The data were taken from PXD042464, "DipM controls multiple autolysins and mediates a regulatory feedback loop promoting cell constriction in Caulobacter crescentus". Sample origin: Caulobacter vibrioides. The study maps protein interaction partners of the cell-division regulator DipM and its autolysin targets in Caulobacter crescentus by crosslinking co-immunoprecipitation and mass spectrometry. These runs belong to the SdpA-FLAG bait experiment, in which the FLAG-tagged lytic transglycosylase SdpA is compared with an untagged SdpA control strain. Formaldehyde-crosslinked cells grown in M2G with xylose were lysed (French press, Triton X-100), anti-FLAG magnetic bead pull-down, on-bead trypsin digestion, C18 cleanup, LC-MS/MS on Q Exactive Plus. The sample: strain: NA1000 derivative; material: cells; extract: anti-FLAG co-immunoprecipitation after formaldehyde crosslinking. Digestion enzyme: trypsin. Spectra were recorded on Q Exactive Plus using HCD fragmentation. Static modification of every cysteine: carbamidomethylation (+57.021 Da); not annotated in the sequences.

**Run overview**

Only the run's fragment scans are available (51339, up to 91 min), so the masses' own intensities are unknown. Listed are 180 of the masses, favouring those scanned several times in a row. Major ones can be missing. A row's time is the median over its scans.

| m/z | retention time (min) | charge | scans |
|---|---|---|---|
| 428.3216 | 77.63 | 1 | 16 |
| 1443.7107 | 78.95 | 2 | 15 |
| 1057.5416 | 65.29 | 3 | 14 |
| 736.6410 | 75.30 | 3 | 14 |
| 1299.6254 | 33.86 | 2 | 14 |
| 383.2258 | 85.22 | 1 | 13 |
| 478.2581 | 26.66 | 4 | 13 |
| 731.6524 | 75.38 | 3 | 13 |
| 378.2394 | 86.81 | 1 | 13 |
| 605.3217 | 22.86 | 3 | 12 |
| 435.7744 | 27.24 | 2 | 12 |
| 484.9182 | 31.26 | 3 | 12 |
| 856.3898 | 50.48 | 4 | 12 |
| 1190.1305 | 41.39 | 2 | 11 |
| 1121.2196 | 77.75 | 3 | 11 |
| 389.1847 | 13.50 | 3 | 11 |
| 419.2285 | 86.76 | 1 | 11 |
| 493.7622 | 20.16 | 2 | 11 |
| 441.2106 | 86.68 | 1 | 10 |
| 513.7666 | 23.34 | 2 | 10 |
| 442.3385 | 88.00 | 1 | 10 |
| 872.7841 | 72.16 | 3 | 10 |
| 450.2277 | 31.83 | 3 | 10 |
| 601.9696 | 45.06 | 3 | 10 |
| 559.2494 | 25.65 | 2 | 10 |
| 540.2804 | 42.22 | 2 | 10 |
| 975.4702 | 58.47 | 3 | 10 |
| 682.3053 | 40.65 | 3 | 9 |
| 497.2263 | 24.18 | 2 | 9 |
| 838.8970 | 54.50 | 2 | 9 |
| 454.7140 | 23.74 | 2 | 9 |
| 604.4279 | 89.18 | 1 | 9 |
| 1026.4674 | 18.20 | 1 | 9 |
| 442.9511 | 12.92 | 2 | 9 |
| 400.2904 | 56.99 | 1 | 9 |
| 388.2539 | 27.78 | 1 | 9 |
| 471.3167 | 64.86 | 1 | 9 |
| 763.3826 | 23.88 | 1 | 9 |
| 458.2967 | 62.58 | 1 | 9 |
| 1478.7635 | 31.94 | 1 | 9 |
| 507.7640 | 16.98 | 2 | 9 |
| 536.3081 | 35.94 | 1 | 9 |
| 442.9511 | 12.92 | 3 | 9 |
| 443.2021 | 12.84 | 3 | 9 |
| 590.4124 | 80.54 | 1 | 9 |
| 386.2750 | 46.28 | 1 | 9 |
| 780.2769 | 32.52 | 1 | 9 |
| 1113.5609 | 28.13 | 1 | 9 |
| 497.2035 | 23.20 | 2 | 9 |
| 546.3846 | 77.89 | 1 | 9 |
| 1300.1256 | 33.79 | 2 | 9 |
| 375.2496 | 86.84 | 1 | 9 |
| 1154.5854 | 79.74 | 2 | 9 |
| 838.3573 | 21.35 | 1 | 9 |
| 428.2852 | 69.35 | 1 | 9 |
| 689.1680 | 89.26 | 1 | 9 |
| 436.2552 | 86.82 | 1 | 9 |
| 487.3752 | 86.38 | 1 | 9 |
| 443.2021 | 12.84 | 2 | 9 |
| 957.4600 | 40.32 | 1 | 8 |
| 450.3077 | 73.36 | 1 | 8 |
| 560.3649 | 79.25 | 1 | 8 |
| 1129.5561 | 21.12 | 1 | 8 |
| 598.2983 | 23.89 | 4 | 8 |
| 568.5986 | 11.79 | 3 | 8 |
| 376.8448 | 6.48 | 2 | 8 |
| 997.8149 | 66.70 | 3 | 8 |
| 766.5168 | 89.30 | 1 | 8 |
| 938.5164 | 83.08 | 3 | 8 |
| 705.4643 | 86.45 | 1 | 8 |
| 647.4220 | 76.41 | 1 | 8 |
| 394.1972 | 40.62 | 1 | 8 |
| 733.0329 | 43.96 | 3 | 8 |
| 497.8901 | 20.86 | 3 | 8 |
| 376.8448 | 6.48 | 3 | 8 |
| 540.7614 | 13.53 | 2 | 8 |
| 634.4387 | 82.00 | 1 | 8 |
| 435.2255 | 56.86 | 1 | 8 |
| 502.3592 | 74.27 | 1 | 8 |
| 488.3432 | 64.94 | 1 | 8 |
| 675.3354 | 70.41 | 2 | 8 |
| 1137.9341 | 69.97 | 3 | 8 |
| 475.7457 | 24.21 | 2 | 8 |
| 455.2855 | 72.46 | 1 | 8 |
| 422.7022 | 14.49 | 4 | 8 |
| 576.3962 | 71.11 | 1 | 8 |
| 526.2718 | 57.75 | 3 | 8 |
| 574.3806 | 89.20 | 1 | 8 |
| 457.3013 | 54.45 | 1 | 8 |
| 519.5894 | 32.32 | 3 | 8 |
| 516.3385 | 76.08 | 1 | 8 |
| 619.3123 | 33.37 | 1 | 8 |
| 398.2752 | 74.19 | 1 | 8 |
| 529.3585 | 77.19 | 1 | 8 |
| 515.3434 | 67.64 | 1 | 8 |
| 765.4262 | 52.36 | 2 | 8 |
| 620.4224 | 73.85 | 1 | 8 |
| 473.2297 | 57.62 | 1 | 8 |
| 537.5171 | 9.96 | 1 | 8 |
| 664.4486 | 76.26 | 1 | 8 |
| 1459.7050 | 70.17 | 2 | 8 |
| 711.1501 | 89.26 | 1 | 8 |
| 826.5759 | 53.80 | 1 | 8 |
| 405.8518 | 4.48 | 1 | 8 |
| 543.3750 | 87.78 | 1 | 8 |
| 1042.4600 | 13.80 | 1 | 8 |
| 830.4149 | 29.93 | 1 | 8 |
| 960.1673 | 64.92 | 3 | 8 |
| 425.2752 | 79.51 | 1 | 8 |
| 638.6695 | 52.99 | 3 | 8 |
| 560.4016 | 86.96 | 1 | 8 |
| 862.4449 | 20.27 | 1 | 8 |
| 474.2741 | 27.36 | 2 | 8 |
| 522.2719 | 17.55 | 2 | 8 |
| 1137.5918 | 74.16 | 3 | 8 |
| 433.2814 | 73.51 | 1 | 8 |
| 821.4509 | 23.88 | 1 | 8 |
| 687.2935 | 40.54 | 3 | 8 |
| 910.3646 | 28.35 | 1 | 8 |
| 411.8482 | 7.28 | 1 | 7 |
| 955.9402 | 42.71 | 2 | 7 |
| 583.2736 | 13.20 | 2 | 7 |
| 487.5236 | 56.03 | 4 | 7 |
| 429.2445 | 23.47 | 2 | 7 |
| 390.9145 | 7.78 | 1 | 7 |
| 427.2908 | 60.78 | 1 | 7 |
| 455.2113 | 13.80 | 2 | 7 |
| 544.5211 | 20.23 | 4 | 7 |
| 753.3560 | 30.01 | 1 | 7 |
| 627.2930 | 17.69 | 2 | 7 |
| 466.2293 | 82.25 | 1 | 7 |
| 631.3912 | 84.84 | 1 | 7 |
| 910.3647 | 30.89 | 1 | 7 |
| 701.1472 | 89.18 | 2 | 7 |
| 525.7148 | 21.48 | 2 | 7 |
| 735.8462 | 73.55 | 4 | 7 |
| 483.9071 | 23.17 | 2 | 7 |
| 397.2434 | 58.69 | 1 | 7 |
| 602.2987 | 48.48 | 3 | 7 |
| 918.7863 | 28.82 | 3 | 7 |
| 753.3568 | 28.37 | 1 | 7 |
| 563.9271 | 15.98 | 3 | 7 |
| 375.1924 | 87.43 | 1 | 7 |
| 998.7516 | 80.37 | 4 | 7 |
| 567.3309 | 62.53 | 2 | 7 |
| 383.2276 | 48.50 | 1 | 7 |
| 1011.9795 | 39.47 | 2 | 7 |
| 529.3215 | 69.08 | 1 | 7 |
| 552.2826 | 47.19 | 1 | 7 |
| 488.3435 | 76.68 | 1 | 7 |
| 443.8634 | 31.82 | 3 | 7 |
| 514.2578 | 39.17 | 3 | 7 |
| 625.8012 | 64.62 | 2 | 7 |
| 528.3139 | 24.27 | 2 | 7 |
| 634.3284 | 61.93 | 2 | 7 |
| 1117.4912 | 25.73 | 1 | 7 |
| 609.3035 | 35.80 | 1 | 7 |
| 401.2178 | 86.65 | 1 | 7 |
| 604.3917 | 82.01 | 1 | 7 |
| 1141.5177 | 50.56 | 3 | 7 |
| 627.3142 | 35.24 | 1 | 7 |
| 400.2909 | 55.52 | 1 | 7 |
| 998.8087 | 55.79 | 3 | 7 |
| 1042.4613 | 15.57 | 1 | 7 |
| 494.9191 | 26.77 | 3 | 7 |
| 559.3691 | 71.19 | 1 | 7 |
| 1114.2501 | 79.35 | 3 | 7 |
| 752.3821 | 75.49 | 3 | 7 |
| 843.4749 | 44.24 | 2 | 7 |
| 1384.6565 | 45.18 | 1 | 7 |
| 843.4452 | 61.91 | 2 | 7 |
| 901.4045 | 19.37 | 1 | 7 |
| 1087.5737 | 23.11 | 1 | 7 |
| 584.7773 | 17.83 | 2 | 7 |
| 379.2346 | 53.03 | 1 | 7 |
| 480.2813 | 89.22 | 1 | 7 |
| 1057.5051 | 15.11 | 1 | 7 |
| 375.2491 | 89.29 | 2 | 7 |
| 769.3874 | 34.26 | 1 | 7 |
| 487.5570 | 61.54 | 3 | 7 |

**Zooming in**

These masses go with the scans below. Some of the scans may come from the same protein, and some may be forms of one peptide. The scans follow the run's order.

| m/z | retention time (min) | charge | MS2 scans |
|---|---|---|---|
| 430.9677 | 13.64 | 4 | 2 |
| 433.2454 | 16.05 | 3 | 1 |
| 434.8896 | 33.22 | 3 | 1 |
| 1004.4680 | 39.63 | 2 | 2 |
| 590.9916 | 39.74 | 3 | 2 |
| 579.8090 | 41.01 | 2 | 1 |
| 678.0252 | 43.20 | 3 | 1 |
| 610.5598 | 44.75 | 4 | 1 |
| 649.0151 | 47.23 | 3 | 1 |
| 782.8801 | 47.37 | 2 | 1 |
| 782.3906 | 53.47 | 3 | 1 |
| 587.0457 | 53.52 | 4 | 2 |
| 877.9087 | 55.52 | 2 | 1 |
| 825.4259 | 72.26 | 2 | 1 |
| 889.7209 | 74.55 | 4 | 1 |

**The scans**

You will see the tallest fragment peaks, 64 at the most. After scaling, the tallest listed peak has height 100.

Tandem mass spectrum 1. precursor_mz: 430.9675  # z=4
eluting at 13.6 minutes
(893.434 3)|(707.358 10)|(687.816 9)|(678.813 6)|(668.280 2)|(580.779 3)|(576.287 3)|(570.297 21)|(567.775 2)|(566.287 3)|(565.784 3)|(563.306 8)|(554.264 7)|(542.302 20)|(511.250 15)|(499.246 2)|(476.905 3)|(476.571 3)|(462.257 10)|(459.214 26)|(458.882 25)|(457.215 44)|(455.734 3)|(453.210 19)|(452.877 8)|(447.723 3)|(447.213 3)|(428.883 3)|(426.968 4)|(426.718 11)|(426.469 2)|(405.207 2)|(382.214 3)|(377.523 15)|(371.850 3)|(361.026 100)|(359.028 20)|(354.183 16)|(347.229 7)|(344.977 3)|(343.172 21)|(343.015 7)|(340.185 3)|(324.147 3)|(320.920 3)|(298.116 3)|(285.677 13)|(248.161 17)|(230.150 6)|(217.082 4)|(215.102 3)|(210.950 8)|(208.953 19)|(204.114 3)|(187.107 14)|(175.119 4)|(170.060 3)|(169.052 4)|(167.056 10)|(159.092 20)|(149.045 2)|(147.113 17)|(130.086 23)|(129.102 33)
Likeliest peptide: RADNIHWQHTDVTK
Certainty: confident
Runners-up: none found
Assigned peaks:
(893.434 3) [b7]|(707.358 10) [b6]|(687.816 9) [b11^2]|(678.813 6) [b11-H2O^2]|(668.280 2) [?]|(580.779 3) [?]|(576.287 3) [y9^2]|(570.297 21) [b5]|(567.775 2) [y9-NH3^2]|(566.287 3) [?]|(565.784 3) [?]|(563.306 8) [y5]|(554.264 7) [?]|(542.302 20) [a5]|(511.250 15) [b8^2]|(499.246 2) [y8-NH3^2]|(476.905 3) [?]|(476.571 3) [?]|(462.257 10) [y4]|(459.214 26) [b11^3 iso1]|(458.882 25) [b11^3]|(457.215 44) [b4]|(455.734 3) [?]|(453.210 19) [internal HTDV]|(452.877 8) [?]|(447.723 3) [?]|(447.213 3) [?]|(428.883 3) [?]|(426.968 4) [?]|(426.718 11) [?]|(426.469 2) [precursor-H2O^4]|(405.207 2) [?]|(382.214 3) [?]|(377.523 15) [?]|(371.850 3) [?]|(361.026 100) [?]|(359.028 20) [?]|(354.183 16) [b6^2]|(347.229 7) [y3]|(344.977 3) [?]|(343.172 21) [b3]|(343.015 7) [?]|(340.185 3) [?]|(324.147 3) [internal HW]|(320.920 3) [?]|(298.116 3) [?]|(285.677 13) [?]|(248.161 17) [y2]|(230.150 6) [y2-H2O]|(217.082 4) [internal TD]|(215.102 3) [internal DV]|(210.950 8) [?]|(208.953 19) [?]|(204.114 3) [?]|(187.107 14) [internal DV-CO]|(175.119 4) [?]|(170.060 3) [?]|(169.052 4) [?]|(167.056 10) [?]|(159.092 20) [Imm-W]|(149.045 2) [?]|(147.113 17) [y1]|(130.086 23) [y1-NH3]|(129.102 33) [y1-H2O]

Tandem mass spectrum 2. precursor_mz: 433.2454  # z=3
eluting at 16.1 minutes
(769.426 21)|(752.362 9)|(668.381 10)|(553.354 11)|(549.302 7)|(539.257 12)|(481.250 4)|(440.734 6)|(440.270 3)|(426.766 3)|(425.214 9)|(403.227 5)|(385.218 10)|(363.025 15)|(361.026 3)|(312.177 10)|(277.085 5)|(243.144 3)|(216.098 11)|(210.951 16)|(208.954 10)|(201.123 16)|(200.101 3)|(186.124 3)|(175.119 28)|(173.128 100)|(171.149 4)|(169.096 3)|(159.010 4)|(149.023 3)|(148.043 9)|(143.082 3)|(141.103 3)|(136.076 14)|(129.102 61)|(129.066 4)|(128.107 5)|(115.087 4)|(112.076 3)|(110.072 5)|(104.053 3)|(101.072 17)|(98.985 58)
Likeliest peptide: TVGASITDIKHR
Certainty: confident
Runners-up: none found
Assigned peaks:
(769.426 21) [y6]|(752.362 9) [?]|(668.381 10) [y5]|(553.354 11) [y4]|(549.302 7) [y10^2]|(539.257 12) [?]|(481.250 4) [?]|(440.734 6) [?]|(440.270 3) [y3]|(426.766 3) [?]|(425.214 9) [?]|(403.227 5) [?]|(385.218 10) [y6^2]|(363.025 15) [?]|(361.026 3) [?]|(312.177 10) [y2]|(277.085 5) [?]|(243.144 3) [?]|(216.098 11) [internal GAS]|(210.951 16) [?]|(208.954 10) [?]|(201.123 16) [b2]|(200.101 3) [?]|(186.124 3) [?]|(175.119 28) [y1]|(173.128 100) [a2]|(171.149 4) [?]|(169.096 3) [?]|(159.010 4) [?]|(149.023 3) [?]|(148.043 9) [?]|(143.082 3) [?]|(141.103 3) [?]|(136.076 14) [?]|(129.102 61) [?]|(129.066 4) [internal GA]|(128.107 5) [?]|(115.087 4) [?]|(112.076 3) [?]|(110.072 5) [Imm-H]|(104.053 3) [?]|(101.072 17) [internal GA-CO]|(98.985 58) [?]

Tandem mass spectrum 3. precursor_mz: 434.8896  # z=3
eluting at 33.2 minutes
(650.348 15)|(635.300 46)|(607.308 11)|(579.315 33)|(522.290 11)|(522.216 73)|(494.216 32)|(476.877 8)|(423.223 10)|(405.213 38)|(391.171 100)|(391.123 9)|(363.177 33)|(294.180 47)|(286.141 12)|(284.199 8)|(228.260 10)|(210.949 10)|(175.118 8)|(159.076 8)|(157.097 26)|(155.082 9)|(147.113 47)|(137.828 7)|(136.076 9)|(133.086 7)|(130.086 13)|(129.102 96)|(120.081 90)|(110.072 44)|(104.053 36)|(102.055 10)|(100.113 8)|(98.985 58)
Likeliest peptide: EAAHMLAGVEFK
Certainty: confident
Runners-up: none found
Assigned peaks:
(650.348 15) [y6]|(635.300 46) [b6-H2O]|(607.308 11) [?]|(579.315 33) [y5]|(522.290 11) [y4]|(522.216 73) [b5-H2O]|(494.216 32) [?]|(476.877 8) [?]|(423.223 10) [y3]|(405.213 38) [y3-H2O]|(391.171 100) [b4-H2O]|(391.123 9) [?]|(363.177 33) [?]|(294.180 47) [y2]|(286.141 12) [internal GVE]|(284.199 8) [?]|(228.260 10) [?]|(210.949 10) [?]|(175.118 8) [?]|(159.076 8) [?]|(157.097 26) [internal GV]|(155.082 9) [?]|(147.113 47) [y1]|(137.828 7) [?]|(136.076 9) [?]|(133.086 7) [?]|(130.086 13) [y1-NH3]|(129.102 96) [y1-H2O]|(120.081 90) [Imm-F]|(110.072 44) [Imm-H]|(104.053 36) [Imm-M]|(102.055 10) [a1]|(100.113 8) [?]|(98.985 58) [?]

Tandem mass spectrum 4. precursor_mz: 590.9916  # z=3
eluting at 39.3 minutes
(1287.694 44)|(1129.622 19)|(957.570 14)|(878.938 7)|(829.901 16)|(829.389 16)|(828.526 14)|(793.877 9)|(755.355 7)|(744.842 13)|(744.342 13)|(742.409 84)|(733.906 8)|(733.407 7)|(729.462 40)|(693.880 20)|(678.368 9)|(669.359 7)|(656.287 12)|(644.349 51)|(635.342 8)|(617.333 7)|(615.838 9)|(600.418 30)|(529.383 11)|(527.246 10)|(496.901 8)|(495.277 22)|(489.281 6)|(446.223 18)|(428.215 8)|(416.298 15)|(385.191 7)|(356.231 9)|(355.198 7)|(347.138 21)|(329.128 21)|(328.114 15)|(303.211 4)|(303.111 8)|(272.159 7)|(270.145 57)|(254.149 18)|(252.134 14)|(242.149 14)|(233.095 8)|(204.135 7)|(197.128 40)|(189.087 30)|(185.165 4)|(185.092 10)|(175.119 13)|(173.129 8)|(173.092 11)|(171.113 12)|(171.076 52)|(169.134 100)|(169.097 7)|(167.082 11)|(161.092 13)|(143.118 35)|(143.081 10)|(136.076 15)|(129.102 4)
Likeliest peptide: STVPVGTGDEVEAIIRK
Certainty: confident
Runners-up: none found
Assigned peaks:
(1287.694 44) [y12]|(1129.622 19) [y10]|(957.570 14) [y8]|(878.938 7) [?]|(829.901 16) [?]|(829.389 16) [?]|(828.526 14) [y7]|(793.877 9) [?]|(755.355 7) [?]|(744.842 13) [?]|(744.342 13) [?]|(742.409 84) [y14^2]|(733.906 8) [y14-H2O^2 iso1]|(733.407 7) [y14-H2O^2]|(729.462 40) [y6]|(693.880 20) [y13^2]|(678.368 9) [?]|(669.359 7) [?]|(656.287 12) [?]|(644.349 51) [y12^2]|(635.342 8) [y12-H2O^2]|(617.333 7) [?]|(615.838 9) [y11^2]|(600.418 30) [y5]|(529.383 11) [y4]|(527.246 10) [internal PVGTGD]|(496.901 8) [?]|(495.277 22) [y14^3]|(489.281 6) [?]|(446.223 18) [?]|(428.215 8) [?]|(416.298 15) [y3]|(385.191 7) [?]|(356.231 9) [y6-H2O^2]|(355.198 7) [internal PVGT]|(347.138 21) [?]|(329.128 21) [?]|(328.114 15) [?]|(303.211 4) [y2]|(303.111 8) [?]|(272.159 7) [?]|(270.145 57) [b3-H2O]|(254.149 18) [internal PVG]|(252.134 14) [?]|(242.149 14) [?]|(233.095 8) [?]|(204.135 7) [?]|(197.128 40) [internal VP]|(189.087 30) [b2]|(185.165 4) [?]|(185.092 10) [?]|(175.119 13) [?]|(173.129 8) [?]|(173.092 11) [?]|(171.113 12) [?]|(171.076 52) [b2-H2O]|(169.134 100) [internal VP-CO]|(169.097 7) [?]|(167.082 11) [?]|(161.092 13) [a2]|(143.118 35) [?]|(143.081 10) [?]|(136.076 15) [?]|(129.102 4) [y1-H2O]

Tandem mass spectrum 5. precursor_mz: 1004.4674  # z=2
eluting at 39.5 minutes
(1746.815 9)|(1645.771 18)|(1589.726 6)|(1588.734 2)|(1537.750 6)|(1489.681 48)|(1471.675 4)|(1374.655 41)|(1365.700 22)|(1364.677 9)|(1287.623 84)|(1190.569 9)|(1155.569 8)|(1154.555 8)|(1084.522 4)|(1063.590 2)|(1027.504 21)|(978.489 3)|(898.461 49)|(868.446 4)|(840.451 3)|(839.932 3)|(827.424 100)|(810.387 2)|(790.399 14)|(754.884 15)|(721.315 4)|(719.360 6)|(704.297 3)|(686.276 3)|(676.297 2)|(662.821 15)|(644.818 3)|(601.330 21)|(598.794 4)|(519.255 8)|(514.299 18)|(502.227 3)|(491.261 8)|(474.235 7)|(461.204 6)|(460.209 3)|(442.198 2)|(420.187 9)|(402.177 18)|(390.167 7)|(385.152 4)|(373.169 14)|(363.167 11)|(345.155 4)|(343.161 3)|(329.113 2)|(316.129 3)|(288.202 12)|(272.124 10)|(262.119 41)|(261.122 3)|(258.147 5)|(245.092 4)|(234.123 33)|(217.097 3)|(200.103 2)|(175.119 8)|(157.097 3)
Likeliest peptide: NFTGVDSPYEAPESPELR
Certainty: confident
Runners-up: none found
Assigned peaks:
(1746.815 9) [y16]|(1645.771 18) [y15]|(1589.726 6) [?]|(1588.734 2) [y14]|(1537.750 6) [?]|(1489.681 48) [y13]|(1471.675 4) [y13-H2O]|(1374.655 41) [y12]|(1365.700 22) [?]|(1364.677 9) [?]|(1287.623 84) [y11]|(1190.569 9) [y10]|(1155.569 8) [?]|(1154.555 8) [?]|(1084.522 4) [?]|(1063.590 2) [?]|(1027.504 21) [y9]|(978.489 3) [?]|(898.461 49) [y8]|(868.446 4) [?]|(840.451 3) [?]|(839.932 3) [?]|(827.424 100) [y7]|(810.387 2) [?]|(790.399 14) [?]|(754.884 15) [?]|(721.315 4) [b7]|(719.360 6) [?]|(704.297 3) [?]|(686.276 3) [?]|(676.297 2) [?]|(662.821 15) [?]|(644.818 3) [?]|(601.330 21) [y5]|(598.794 4) [?]|(519.255 8) [b5]|(514.299 18) [y4]|(502.227 3) [b5-NH3]|(491.261 8) [a5]|(474.235 7) [?]|(461.204 6) [internal PYEA]|(460.209 3) [?]|(442.198 2) [?]|(420.187 9) [b4]|(402.177 18) [b4-H2O]|(390.167 7) [internal PYE]|(385.152 4) [?]|(373.169 14) [internal TGVD]|(363.167 11) [b3]|(345.155 4) [b3-H2O]|(343.161 3) [?]|(329.113 2) [?]|(316.129 3) [?]|(288.202 12) [y2]|(272.124 10) [internal GVD]|(262.119 41) [b2]|(261.122 3) [internal PY]|(258.147 5) [internal TGV]|(245.092 4) [b2-NH3]|(234.123 33) [a2]|(217.097 3) [?]|(200.103 2) [?]|(175.119 8) [y1]|(157.097 3) [internal GV]

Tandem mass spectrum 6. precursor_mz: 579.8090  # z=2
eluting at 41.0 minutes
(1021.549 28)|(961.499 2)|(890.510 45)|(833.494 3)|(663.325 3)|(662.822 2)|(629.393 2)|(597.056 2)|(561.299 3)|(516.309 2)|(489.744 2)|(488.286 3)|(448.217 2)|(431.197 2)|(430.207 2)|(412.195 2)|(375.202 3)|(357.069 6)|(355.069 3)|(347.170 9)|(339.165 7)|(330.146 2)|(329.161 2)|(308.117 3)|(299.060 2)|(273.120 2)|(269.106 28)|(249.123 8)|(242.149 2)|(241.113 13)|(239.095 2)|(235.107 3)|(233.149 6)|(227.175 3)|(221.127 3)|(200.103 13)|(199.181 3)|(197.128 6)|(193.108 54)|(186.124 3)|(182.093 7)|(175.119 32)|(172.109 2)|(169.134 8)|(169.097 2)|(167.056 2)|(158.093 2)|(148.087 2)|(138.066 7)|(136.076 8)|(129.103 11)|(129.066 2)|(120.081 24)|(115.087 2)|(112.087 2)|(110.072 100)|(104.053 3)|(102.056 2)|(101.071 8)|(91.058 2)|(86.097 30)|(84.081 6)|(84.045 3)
Likeliest peptide: HMGGFILIDR
Certainty: confident
Runners-up: none found
Assigned peaks:
(1021.549 28) [y9]|(961.499 2) [?]|(890.510 45) [y8]|(833.494 3) [y7]|(663.325 3) [?]|(662.822 2) [?]|(629.393 2) [y5]|(597.056 2) [?]|(561.299 3) [?]|(516.309 2) [y4]|(489.744 2) [?]|(488.286 3) [?]|(448.217 2) [?]|(431.197 2) [?]|(430.207 2) [?]|(412.195 2) [?]|(375.202 3) [internal GGFI]|(357.069 6) [?]|(355.069 3) [?]|(347.170 9) [?]|(339.165 7) [?]|(330.146 2) [?]|(329.161 2) [?]|(308.117 3) [b3-H2O]|(299.060 2) [?]|(273.120 2) [y2-NH3]|(269.106 28) [b2]|(249.123 8) [?]|(242.149 2) [?]|(241.113 13) [a2]|(239.095 2) [?]|(235.107 3) [?]|(233.149 6) [?]|(227.175 3) [internal IL]|(221.127 3) [?]|(200.103 13) [?]|(199.181 3) [internal IL-CO]|(197.128 6) [?]|(193.108 54) [?]|(186.124 3) [?]|(182.093 7) [?]|(175.119 32) [y1]|(172.109 2) [?]|(169.134 8) [?]|(169.097 2) [?]|(167.056 2) [?]|(158.093 2) [y1-NH3]|(148.087 2) [?]|(138.066 7) [?]|(136.076 8) [?]|(129.103 11) [?]|(129.066 2) [?]|(120.081 24) [Imm-F]|(115.087 2) [?]|(112.087 2) [Imm-R-NH3]|(110.072 100) [Imm-H]|(104.053 3) [Imm-M]|(102.056 2) [?]|(101.071 8) [?]|(91.058 2) [?]|(86.097 30) [Imm-L/I]|(84.081 6) [?]|(84.045 3) [?]

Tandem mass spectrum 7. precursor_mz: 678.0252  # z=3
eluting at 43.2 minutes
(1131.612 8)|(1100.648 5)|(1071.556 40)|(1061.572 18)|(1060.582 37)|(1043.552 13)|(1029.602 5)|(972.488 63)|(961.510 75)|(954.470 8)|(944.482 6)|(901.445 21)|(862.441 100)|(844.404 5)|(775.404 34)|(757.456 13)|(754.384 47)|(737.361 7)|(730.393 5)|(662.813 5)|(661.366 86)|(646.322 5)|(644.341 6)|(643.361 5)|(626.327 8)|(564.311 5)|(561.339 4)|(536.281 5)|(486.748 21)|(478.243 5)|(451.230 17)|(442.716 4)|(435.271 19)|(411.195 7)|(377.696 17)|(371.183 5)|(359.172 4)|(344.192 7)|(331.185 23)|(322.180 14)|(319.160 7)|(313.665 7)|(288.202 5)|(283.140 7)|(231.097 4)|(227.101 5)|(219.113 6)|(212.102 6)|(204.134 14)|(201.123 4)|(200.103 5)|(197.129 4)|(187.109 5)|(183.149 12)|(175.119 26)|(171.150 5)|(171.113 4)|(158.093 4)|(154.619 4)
Likeliest peptide: KTNPNAQFAVVSNPEFLR
Certainty: confident
Runners-up: none found
Assigned peaks:
(1131.612 8) [y10]|(1100.648 5) [?]|(1071.556 40) [b10]|(1061.572 18) [?]|(1060.582 37) [y9]|(1043.552 13) [y9-NH3]|(1029.602 5) [?]|(972.488 63) [b9]|(961.510 75) [y8]|(954.470 8) [b9-H2O]|(944.482 6) [y8-NH3]|(901.445 21) [b8]|(862.441 100) [y7]|(844.404 5) [?]|(775.404 34) [y6]|(757.456 13) [?]|(754.384 47) [b7]|(737.361 7) [b7-NH3]|(730.393 5) [y13-H2O^2]|(662.813 5) [?]|(661.366 86) [y5]|(646.322 5) [?]|(644.341 6) [y5-NH3]|(643.361 5) [y5-H2O]|(626.327 8) [b6]|(564.311 5) [y4]|(561.339 4) [?]|(536.281 5) [b10^2]|(486.748 21) [b9^2]|(478.243 5) [?]|(451.230 17) [b8^2]|(442.716 4) [b8-NH3^2]|(435.271 19) [y3]|(411.195 7) [internal PNAQ]|(377.696 17) [b7^2]|(371.183 5) [?]|(359.172 4) [?]|(344.192 7) [b3]|(331.185 23) [y5^2]|(322.180 14) [y5-H2O^2]|(319.160 7) [?]|(313.665 7) [b6^2]|(288.202 5) [y2]|(283.140 7) [internal PNA]|(231.097 4) [?]|(227.101 5) [internal PE]|(219.113 6) [internal FA]|(212.102 6) [internal NP]|(204.134 14) [?]|(201.123 4) [?]|(200.103 5) [internal AQ]|(197.129 4) [?]|(187.109 5) [internal VS]|(183.149 12) [?]|(175.119 26) [y1]|(171.150 5) [?]|(171.113 4) [internal AV]|(158.093 4) [y1-NH3]|(154.619 4) [?]

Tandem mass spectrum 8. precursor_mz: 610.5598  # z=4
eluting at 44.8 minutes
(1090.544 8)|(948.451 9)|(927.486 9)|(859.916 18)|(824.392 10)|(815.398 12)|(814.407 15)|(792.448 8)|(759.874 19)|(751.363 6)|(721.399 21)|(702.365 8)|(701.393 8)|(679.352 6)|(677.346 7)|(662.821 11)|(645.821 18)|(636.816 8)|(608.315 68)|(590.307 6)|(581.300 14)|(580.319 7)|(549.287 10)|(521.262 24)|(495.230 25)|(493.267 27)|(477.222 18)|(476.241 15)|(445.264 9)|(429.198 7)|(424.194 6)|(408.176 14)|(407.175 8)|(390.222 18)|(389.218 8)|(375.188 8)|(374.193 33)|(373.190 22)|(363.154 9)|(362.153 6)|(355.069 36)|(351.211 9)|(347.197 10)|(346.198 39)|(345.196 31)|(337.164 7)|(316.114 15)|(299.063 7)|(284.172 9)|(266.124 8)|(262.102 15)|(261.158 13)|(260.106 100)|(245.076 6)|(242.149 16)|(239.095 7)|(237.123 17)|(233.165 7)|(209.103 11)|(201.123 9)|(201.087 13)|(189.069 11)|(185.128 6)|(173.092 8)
Likeliest peptide: AHQSALIAEDIEAYLHQHQHK
Certainty: confident
Runners-up: none found
Assigned peaks:
(1090.544 8) [y8]|(948.451 9) [?]|(927.486 9) [y7]|(859.916 18) [y14^2]|(824.392 10) [y13^2]|(815.398 12) [y13-H2O^2]|(814.407 15) [y6]|(792.448 8) [?]|(759.874 19) [y12^2]|(751.363 6) [y12-NH3^2]|(721.399 21) [b7]|(702.365 8) [y11^2]|(701.393 8) [?]|(679.352 6) [?]|(677.346 7) [y5]|(662.821 11) [?]|(645.821 18) [y10^2]|(636.816 8) [y10-H2O^2]|(608.315 68) [b6]|(590.307 6) [b6-H2O]|(581.300 14) [y9^2]|(580.319 7) [a6]|(549.287 10) [y4]|(521.262 24) [?]|(495.230 25) [b5]|(493.267 27) [?]|(477.222 18) [b5-H2O]|(476.241 15) [?]|(445.264 9) [?]|(429.198 7) [internal IAED]|(424.194 6) [b4]|(408.176 14) [?]|(407.175 8) [?]|(390.222 18) [?]|(389.218 8) [?]|(375.188 8) [?]|(374.193 33) [?]|(373.190 22) [?]|(363.154 9) [?]|(362.153 6) [?]|(355.069 36) [?]|(351.211 9) [?]|(347.197 10) [?]|(346.198 39) [?]|(345.196 31) [?]|(337.164 7) [b3]|(316.114 15) [internal AED]|(299.063 7) [?]|(284.172 9) [y2]|(266.124 8) [?]|(262.102 15) [?]|(261.158 13) [?]|(260.106 100) [?]|(245.076 6) [?]|(242.149 16) [?]|(239.095 7) [?]|(237.123 17) [?]|(233.165 7) [?]|(209.103 11) [b2]|(201.123 9) [?]|(201.087 13) [?]|(189.069 11) [?]|(185.128 6) [?]|(173.092 8) [?]

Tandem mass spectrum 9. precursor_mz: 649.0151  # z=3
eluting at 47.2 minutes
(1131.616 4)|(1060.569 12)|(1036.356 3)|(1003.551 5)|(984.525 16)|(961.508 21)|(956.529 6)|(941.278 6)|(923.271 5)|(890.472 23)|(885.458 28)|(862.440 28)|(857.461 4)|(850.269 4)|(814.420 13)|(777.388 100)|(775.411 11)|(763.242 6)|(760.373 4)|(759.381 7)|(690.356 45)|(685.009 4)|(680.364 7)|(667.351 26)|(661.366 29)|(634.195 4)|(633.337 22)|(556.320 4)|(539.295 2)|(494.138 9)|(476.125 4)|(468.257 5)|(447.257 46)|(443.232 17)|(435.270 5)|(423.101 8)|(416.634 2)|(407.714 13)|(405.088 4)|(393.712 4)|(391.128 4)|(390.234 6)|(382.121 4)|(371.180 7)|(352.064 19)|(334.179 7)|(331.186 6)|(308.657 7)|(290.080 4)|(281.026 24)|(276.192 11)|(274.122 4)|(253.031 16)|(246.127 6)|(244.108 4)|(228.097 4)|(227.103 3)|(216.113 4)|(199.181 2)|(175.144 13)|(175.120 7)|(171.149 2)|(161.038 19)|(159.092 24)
Likeliest peptide: VRPDAQFAVVSNPEFLR
Certainty: confident
Runners-up: none found
Assigned peaks:
(1131.616 4) [y10]|(1060.569 12) [y9]|(1036.356 3) [?]|(1003.551 5) [?]|(984.525 16) [b9]|(961.508 21) [y8]|(956.529 6) [a9]|(941.278 6) [?]|(923.271 5) [?]|(890.472 23) [?]|(885.458 28) [b8]|(862.440 28) [y7]|(857.461 4) [a8]|(850.269 4) [?]|(814.420 13) [b7]|(777.388 100) [?]|(775.411 11) [y6]|(763.242 6) [?]|(760.373 4) [?]|(759.381 7) [?]|(690.356 45) [?]|(685.009 4) [?]|(680.364 7) [?]|(667.351 26) [b6]|(661.366 29) [y5]|(634.195 4) [?]|(633.337 22) [?]|(556.320 4) [?]|(539.295 2) [b5]|(494.138 9) [?]|(476.125 4) [?]|(468.257 5) [b4]|(447.257 46) [?]|(443.232 17) [b8^2]|(435.270 5) [y3]|(423.101 8) [?]|(416.634 2) [?]|(407.714 13) [b7^2]|(405.088 4) [?]|(393.712 4) [?]|(391.128 4) [?]|(390.234 6) [?]|(382.121 4) [?]|(371.180 7) [?]|(352.064 19) [?]|(334.179 7) [b6^2]|(331.186 6) [y5^2]|(308.657 7) [?]|(290.080 4) [?]|(281.026 24) [?]|(276.192 11) [?]|(274.122 4) [?]|(253.031 16) [?]|(246.127 6) [?]|(244.108 4) [?]|(228.097 4) [?]|(227.103 3) [?]|(216.113 4) [?]|(199.181 2) [?]|(175.144 13) [?]|(175.120 7) [y1]|(171.149 2) [?]|(161.038 19) [?]|(159.092 24) [?]

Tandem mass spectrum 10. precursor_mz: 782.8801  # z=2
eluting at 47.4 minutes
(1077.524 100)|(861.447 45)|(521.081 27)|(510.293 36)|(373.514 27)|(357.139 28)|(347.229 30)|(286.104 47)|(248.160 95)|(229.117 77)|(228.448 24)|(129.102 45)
Likeliest peptide: ADNIHWQHTDVTK
Certainty: tentative
Runners-up: none found
Assigned peaks:
(1077.524 100) [?]|(861.447 45) [?]|(521.081 27) [?]|(510.293 36) [?]|(373.514 27) [?]|(357.139 28) [?]|(347.229 30) [y3]|(286.104 47) [?]|(248.160 95) [y2]|(229.117 77) [?]|(228.448 24) [?]|(129.102 45) [y1-H2O]

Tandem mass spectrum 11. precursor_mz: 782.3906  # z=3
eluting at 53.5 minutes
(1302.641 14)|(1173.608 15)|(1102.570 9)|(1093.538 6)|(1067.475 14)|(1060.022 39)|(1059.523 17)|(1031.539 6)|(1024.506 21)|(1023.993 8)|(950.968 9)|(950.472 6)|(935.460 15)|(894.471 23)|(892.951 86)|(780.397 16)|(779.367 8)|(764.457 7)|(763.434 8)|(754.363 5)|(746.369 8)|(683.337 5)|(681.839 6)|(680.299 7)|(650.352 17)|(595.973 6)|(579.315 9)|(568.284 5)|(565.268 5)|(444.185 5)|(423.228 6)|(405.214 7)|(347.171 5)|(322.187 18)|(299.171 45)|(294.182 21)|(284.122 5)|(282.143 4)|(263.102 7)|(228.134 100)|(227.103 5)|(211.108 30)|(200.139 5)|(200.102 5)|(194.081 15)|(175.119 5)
Against scan 3, this peptide measures about 1042.50 Da heavier. The peaks in common include that scan's y2, y3, y5 and y6.
Likeliest peptide: VQAFDPEGAKEAAHMLAGVEFK
Certainty: confident
Runners-up: none found
Assigned peaks:
(1302.641 14) [y12]|(1173.608 15) [y11]|(1102.570 9) [y10]|(1093.538 6) [?]|(1067.475 14) [?]|(1060.022 39) [y20^2 iso1]|(1059.523 17) [y20^2]|(1031.539 6) [y9]|(1024.506 21) [?]|(1023.993 8) [y19^2]|(950.968 9) [y18^2 iso1]|(950.472 6) [y18^2]|(935.460 15) [?]|(894.471 23) [y8]|(892.951 86) [y17^2]|(780.397 16) [?]|(779.367 8) [?]|(764.457 7) [?]|(763.434 8) [y7]|(754.363 5) [?]|(746.369 8) [?]|(683.337 5) [?]|(681.839 6) [?]|(680.299 7) [?]|(650.352 17) [y6]|(595.973 6) [?]|(579.315 9) [y5]|(568.284 5) [?]|(565.268 5) [?]|(444.185 5) [?]|(423.228 6) [y3]|(405.214 7) [y3-H2O]|(347.171 5) [internal QAF]|(322.187 18) [?]|(299.171 45) [b3]|(294.182 21) [y2]|(284.122 5) [internal PEG]|(282.143 4) [b3-NH3]|(263.102 7) [internal FD]|(228.134 100) [b2]|(227.103 5) [internal PE]|(211.108 30) [b2-NH3]|(200.139 5) [a2]|(200.102 5) [internal QA]|(194.081 15) [?]|(175.119 5) [?]

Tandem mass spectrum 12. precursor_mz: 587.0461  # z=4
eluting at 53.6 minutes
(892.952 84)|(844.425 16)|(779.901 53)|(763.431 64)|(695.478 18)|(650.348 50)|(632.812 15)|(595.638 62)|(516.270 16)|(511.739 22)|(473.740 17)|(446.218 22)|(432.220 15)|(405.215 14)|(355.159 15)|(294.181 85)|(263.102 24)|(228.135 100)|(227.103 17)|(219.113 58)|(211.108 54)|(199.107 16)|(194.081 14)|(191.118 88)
Same neutral mass as scan 11, in a different charge state and at about the same time. Shared peaks include that scan's b2, y2, y6, y7 and y17^2.
Likeliest peptide: VQAFDPEGAKEAAHMLAGVEFK
Certainty: fairly confident
Runners-up: none found
Assigned peaks:
(892.952 84) [y17^2]|(844.425 16) [y16^2]|(779.901 53) [y15^2]|(763.431 64) [y7]|(695.478 18) [?]|(650.348 50) [y6]|(632.812 15) [?]|(595.638 62) [y17^3]|(516.270 16) [y9^2]|(511.739 22) [?]|(473.740 17) [?]|(446.218 22) [?]|(432.220 15) [?]|(405.215 14) [y3-H2O]|(355.159 15) [internal PEGA]|(294.181 85) [y2]|(263.102 24) [internal FD]|(228.135 100) [b2]|(227.103 17) [internal PE]|(219.113 58) [internal AF]|(211.108 54) [b2-NH3]|(199.107 16) [internal PE-CO]|(194.081 14) [?]|(191.118 88) [internal AF-CO]

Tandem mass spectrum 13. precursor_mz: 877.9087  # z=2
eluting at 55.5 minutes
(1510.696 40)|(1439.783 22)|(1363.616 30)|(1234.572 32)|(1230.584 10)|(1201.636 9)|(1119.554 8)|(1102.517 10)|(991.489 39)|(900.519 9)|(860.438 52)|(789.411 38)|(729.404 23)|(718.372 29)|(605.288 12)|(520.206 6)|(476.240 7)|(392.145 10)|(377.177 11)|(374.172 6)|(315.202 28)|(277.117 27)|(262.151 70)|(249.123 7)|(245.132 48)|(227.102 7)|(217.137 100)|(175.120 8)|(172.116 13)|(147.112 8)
Likeliest peptide: MIFEDQMAALEVDSR
Certainty: confident
Runners-up: none found
Assigned peaks:
(1510.696 40) [y13]|(1439.783 22) [?]|(1363.616 30) [y12]|(1234.572 32) [y11]|(1230.584 10) [?]|(1201.636 9) [?]|(1119.554 8) [y10]|(1102.517 10) [y10-NH3]|(991.489 39) [y9]|(900.519 9) [?]|(860.438 52) [y8]|(789.411 38) [y7]|(729.404 23) [?]|(718.372 29) [y6]|(605.288 12) [y5]|(520.206 6) [internal FEDQ]|(476.240 7) [y4]|(392.145 10) [internal FED]|(377.177 11) [y3]|(374.172 6) [?]|(315.202 28) [?]|(277.117 27) [internal FE]|(262.151 70) [y2]|(249.123 7) [internal FE-CO]|(245.132 48) [b2]|(227.102 7) [?]|(217.137 100) [a2]|(175.120 8) [y1]|(172.116 13) [?]|(147.112 8) [?]

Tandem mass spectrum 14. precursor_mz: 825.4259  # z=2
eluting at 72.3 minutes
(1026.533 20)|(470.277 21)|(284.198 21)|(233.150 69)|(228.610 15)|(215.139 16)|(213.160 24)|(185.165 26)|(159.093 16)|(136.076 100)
Likeliest peptide: IVAWLEGQEIDYTI
Certainty: fairly confident
Runners-up: none found
Assigned peaks:
(1026.533 20) [b9]|(470.277 21) [b4]|(284.198 21) [b3]|(233.150 69) [y2]|(228.610 15) [?]|(215.139 16) [y2-H2O]|(213.160 24) [b2]|(185.165 26) [a2]|(159.093 16) [Imm-W]|(136.076 100) [Imm-Y]

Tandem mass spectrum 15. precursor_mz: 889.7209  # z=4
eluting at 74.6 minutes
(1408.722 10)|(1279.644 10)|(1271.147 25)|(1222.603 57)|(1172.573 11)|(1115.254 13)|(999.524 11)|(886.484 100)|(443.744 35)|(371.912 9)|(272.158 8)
Likeliest peptide: TIGVLGVTFKPNTDDMRDAPSLDILPALQAMGAK
Certainty: tentative
Runners-up: none found
Assigned peaks:
(1408.722 10) [?]|(1279.644 10) [?]|(1271.147 25) [?]|(1222.603 57) [b23^2]|(1172.573 11) [?]|(1115.254 13) [?]|(999.524 11) [y19^2]|(886.484 100) [y9]|(443.744 35) [y9^2]|(371.912 9) [?]|(272.158 8) [b3]

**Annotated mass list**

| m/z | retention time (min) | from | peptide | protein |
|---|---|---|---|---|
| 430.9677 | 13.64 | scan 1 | RADNIHWQHTDVTK | cysC |
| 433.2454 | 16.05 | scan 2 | TVGASITDIKHR | cysC |
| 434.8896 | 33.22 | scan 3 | EAAHMLAGVEFK | UDP-glucose 6-dehydrogenase (A0A0H3C9U8) |
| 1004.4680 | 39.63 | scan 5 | NFTGVDSPYEAPESPELR | cysC |
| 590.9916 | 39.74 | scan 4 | STVPVGTGDEVEAIIRK | UDP-glucose 6-dehydrogenase (A0A0H3C9U8) |
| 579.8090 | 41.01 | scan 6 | HMGGFILIDR | cysC |
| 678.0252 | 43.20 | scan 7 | KTNPNAQFAVVSNPEFLR | a variant or close relative of UDP-glucose 6-dehydrogenase (A0A0H3C9U8) |
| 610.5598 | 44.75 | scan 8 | AHQSALIAEDIEAYLHQHQHK | cysC |
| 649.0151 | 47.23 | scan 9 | VRPDAQFAVVSNPEFLR | UDP-glucose 6-dehydrogenase (A0A0H3C9U8) |
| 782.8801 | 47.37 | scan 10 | ADNIHWQHTDVTK (uncertain) | cysC, if the peptide is right |
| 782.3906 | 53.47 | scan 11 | VQAFDPEGAKEAAHMLAGVEFK | UDP-glucose 6-dehydrogenase (A0A0H3C9U8) |
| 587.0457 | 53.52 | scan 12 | VQAFDPEGAKEAAHMLAGVEFK | UDP-glucose 6-dehydrogenase (A0A0H3C9U8) |
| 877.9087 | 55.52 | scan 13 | MIFEDQMAALEVDSR | cysC |
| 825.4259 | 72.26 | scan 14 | IVAWLEGQEIDYTI | cysC |
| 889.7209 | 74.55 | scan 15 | TIGVLGVTFKPNTDDMRDAPSLDILPALQAMGAK (uncertain) | a variant or close relative of UDP-glucose 6-dehydrogenase (A0A0H3C9U8), if the peptide is right |

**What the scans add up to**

- Scans 1, 2, 5, 6, 8, 13 and 14: 7 peptides of Multifunctional fusion protein (cysC, A0A0H3C9Q7). These scans cover residues 2-22, 50-64, 359-370, 410-419, 436-449, 590-607 and 622-635 of its 635 residues. Scan 10 may belong here too.
- Scans 3, 4, 7, 9, 11 and 12: 5 peptides of UDP-glucose 6-dehydrogenase (CCNA_02465, A0A0H3C9U8) or of its close relatives. Scan 15 may belong here too.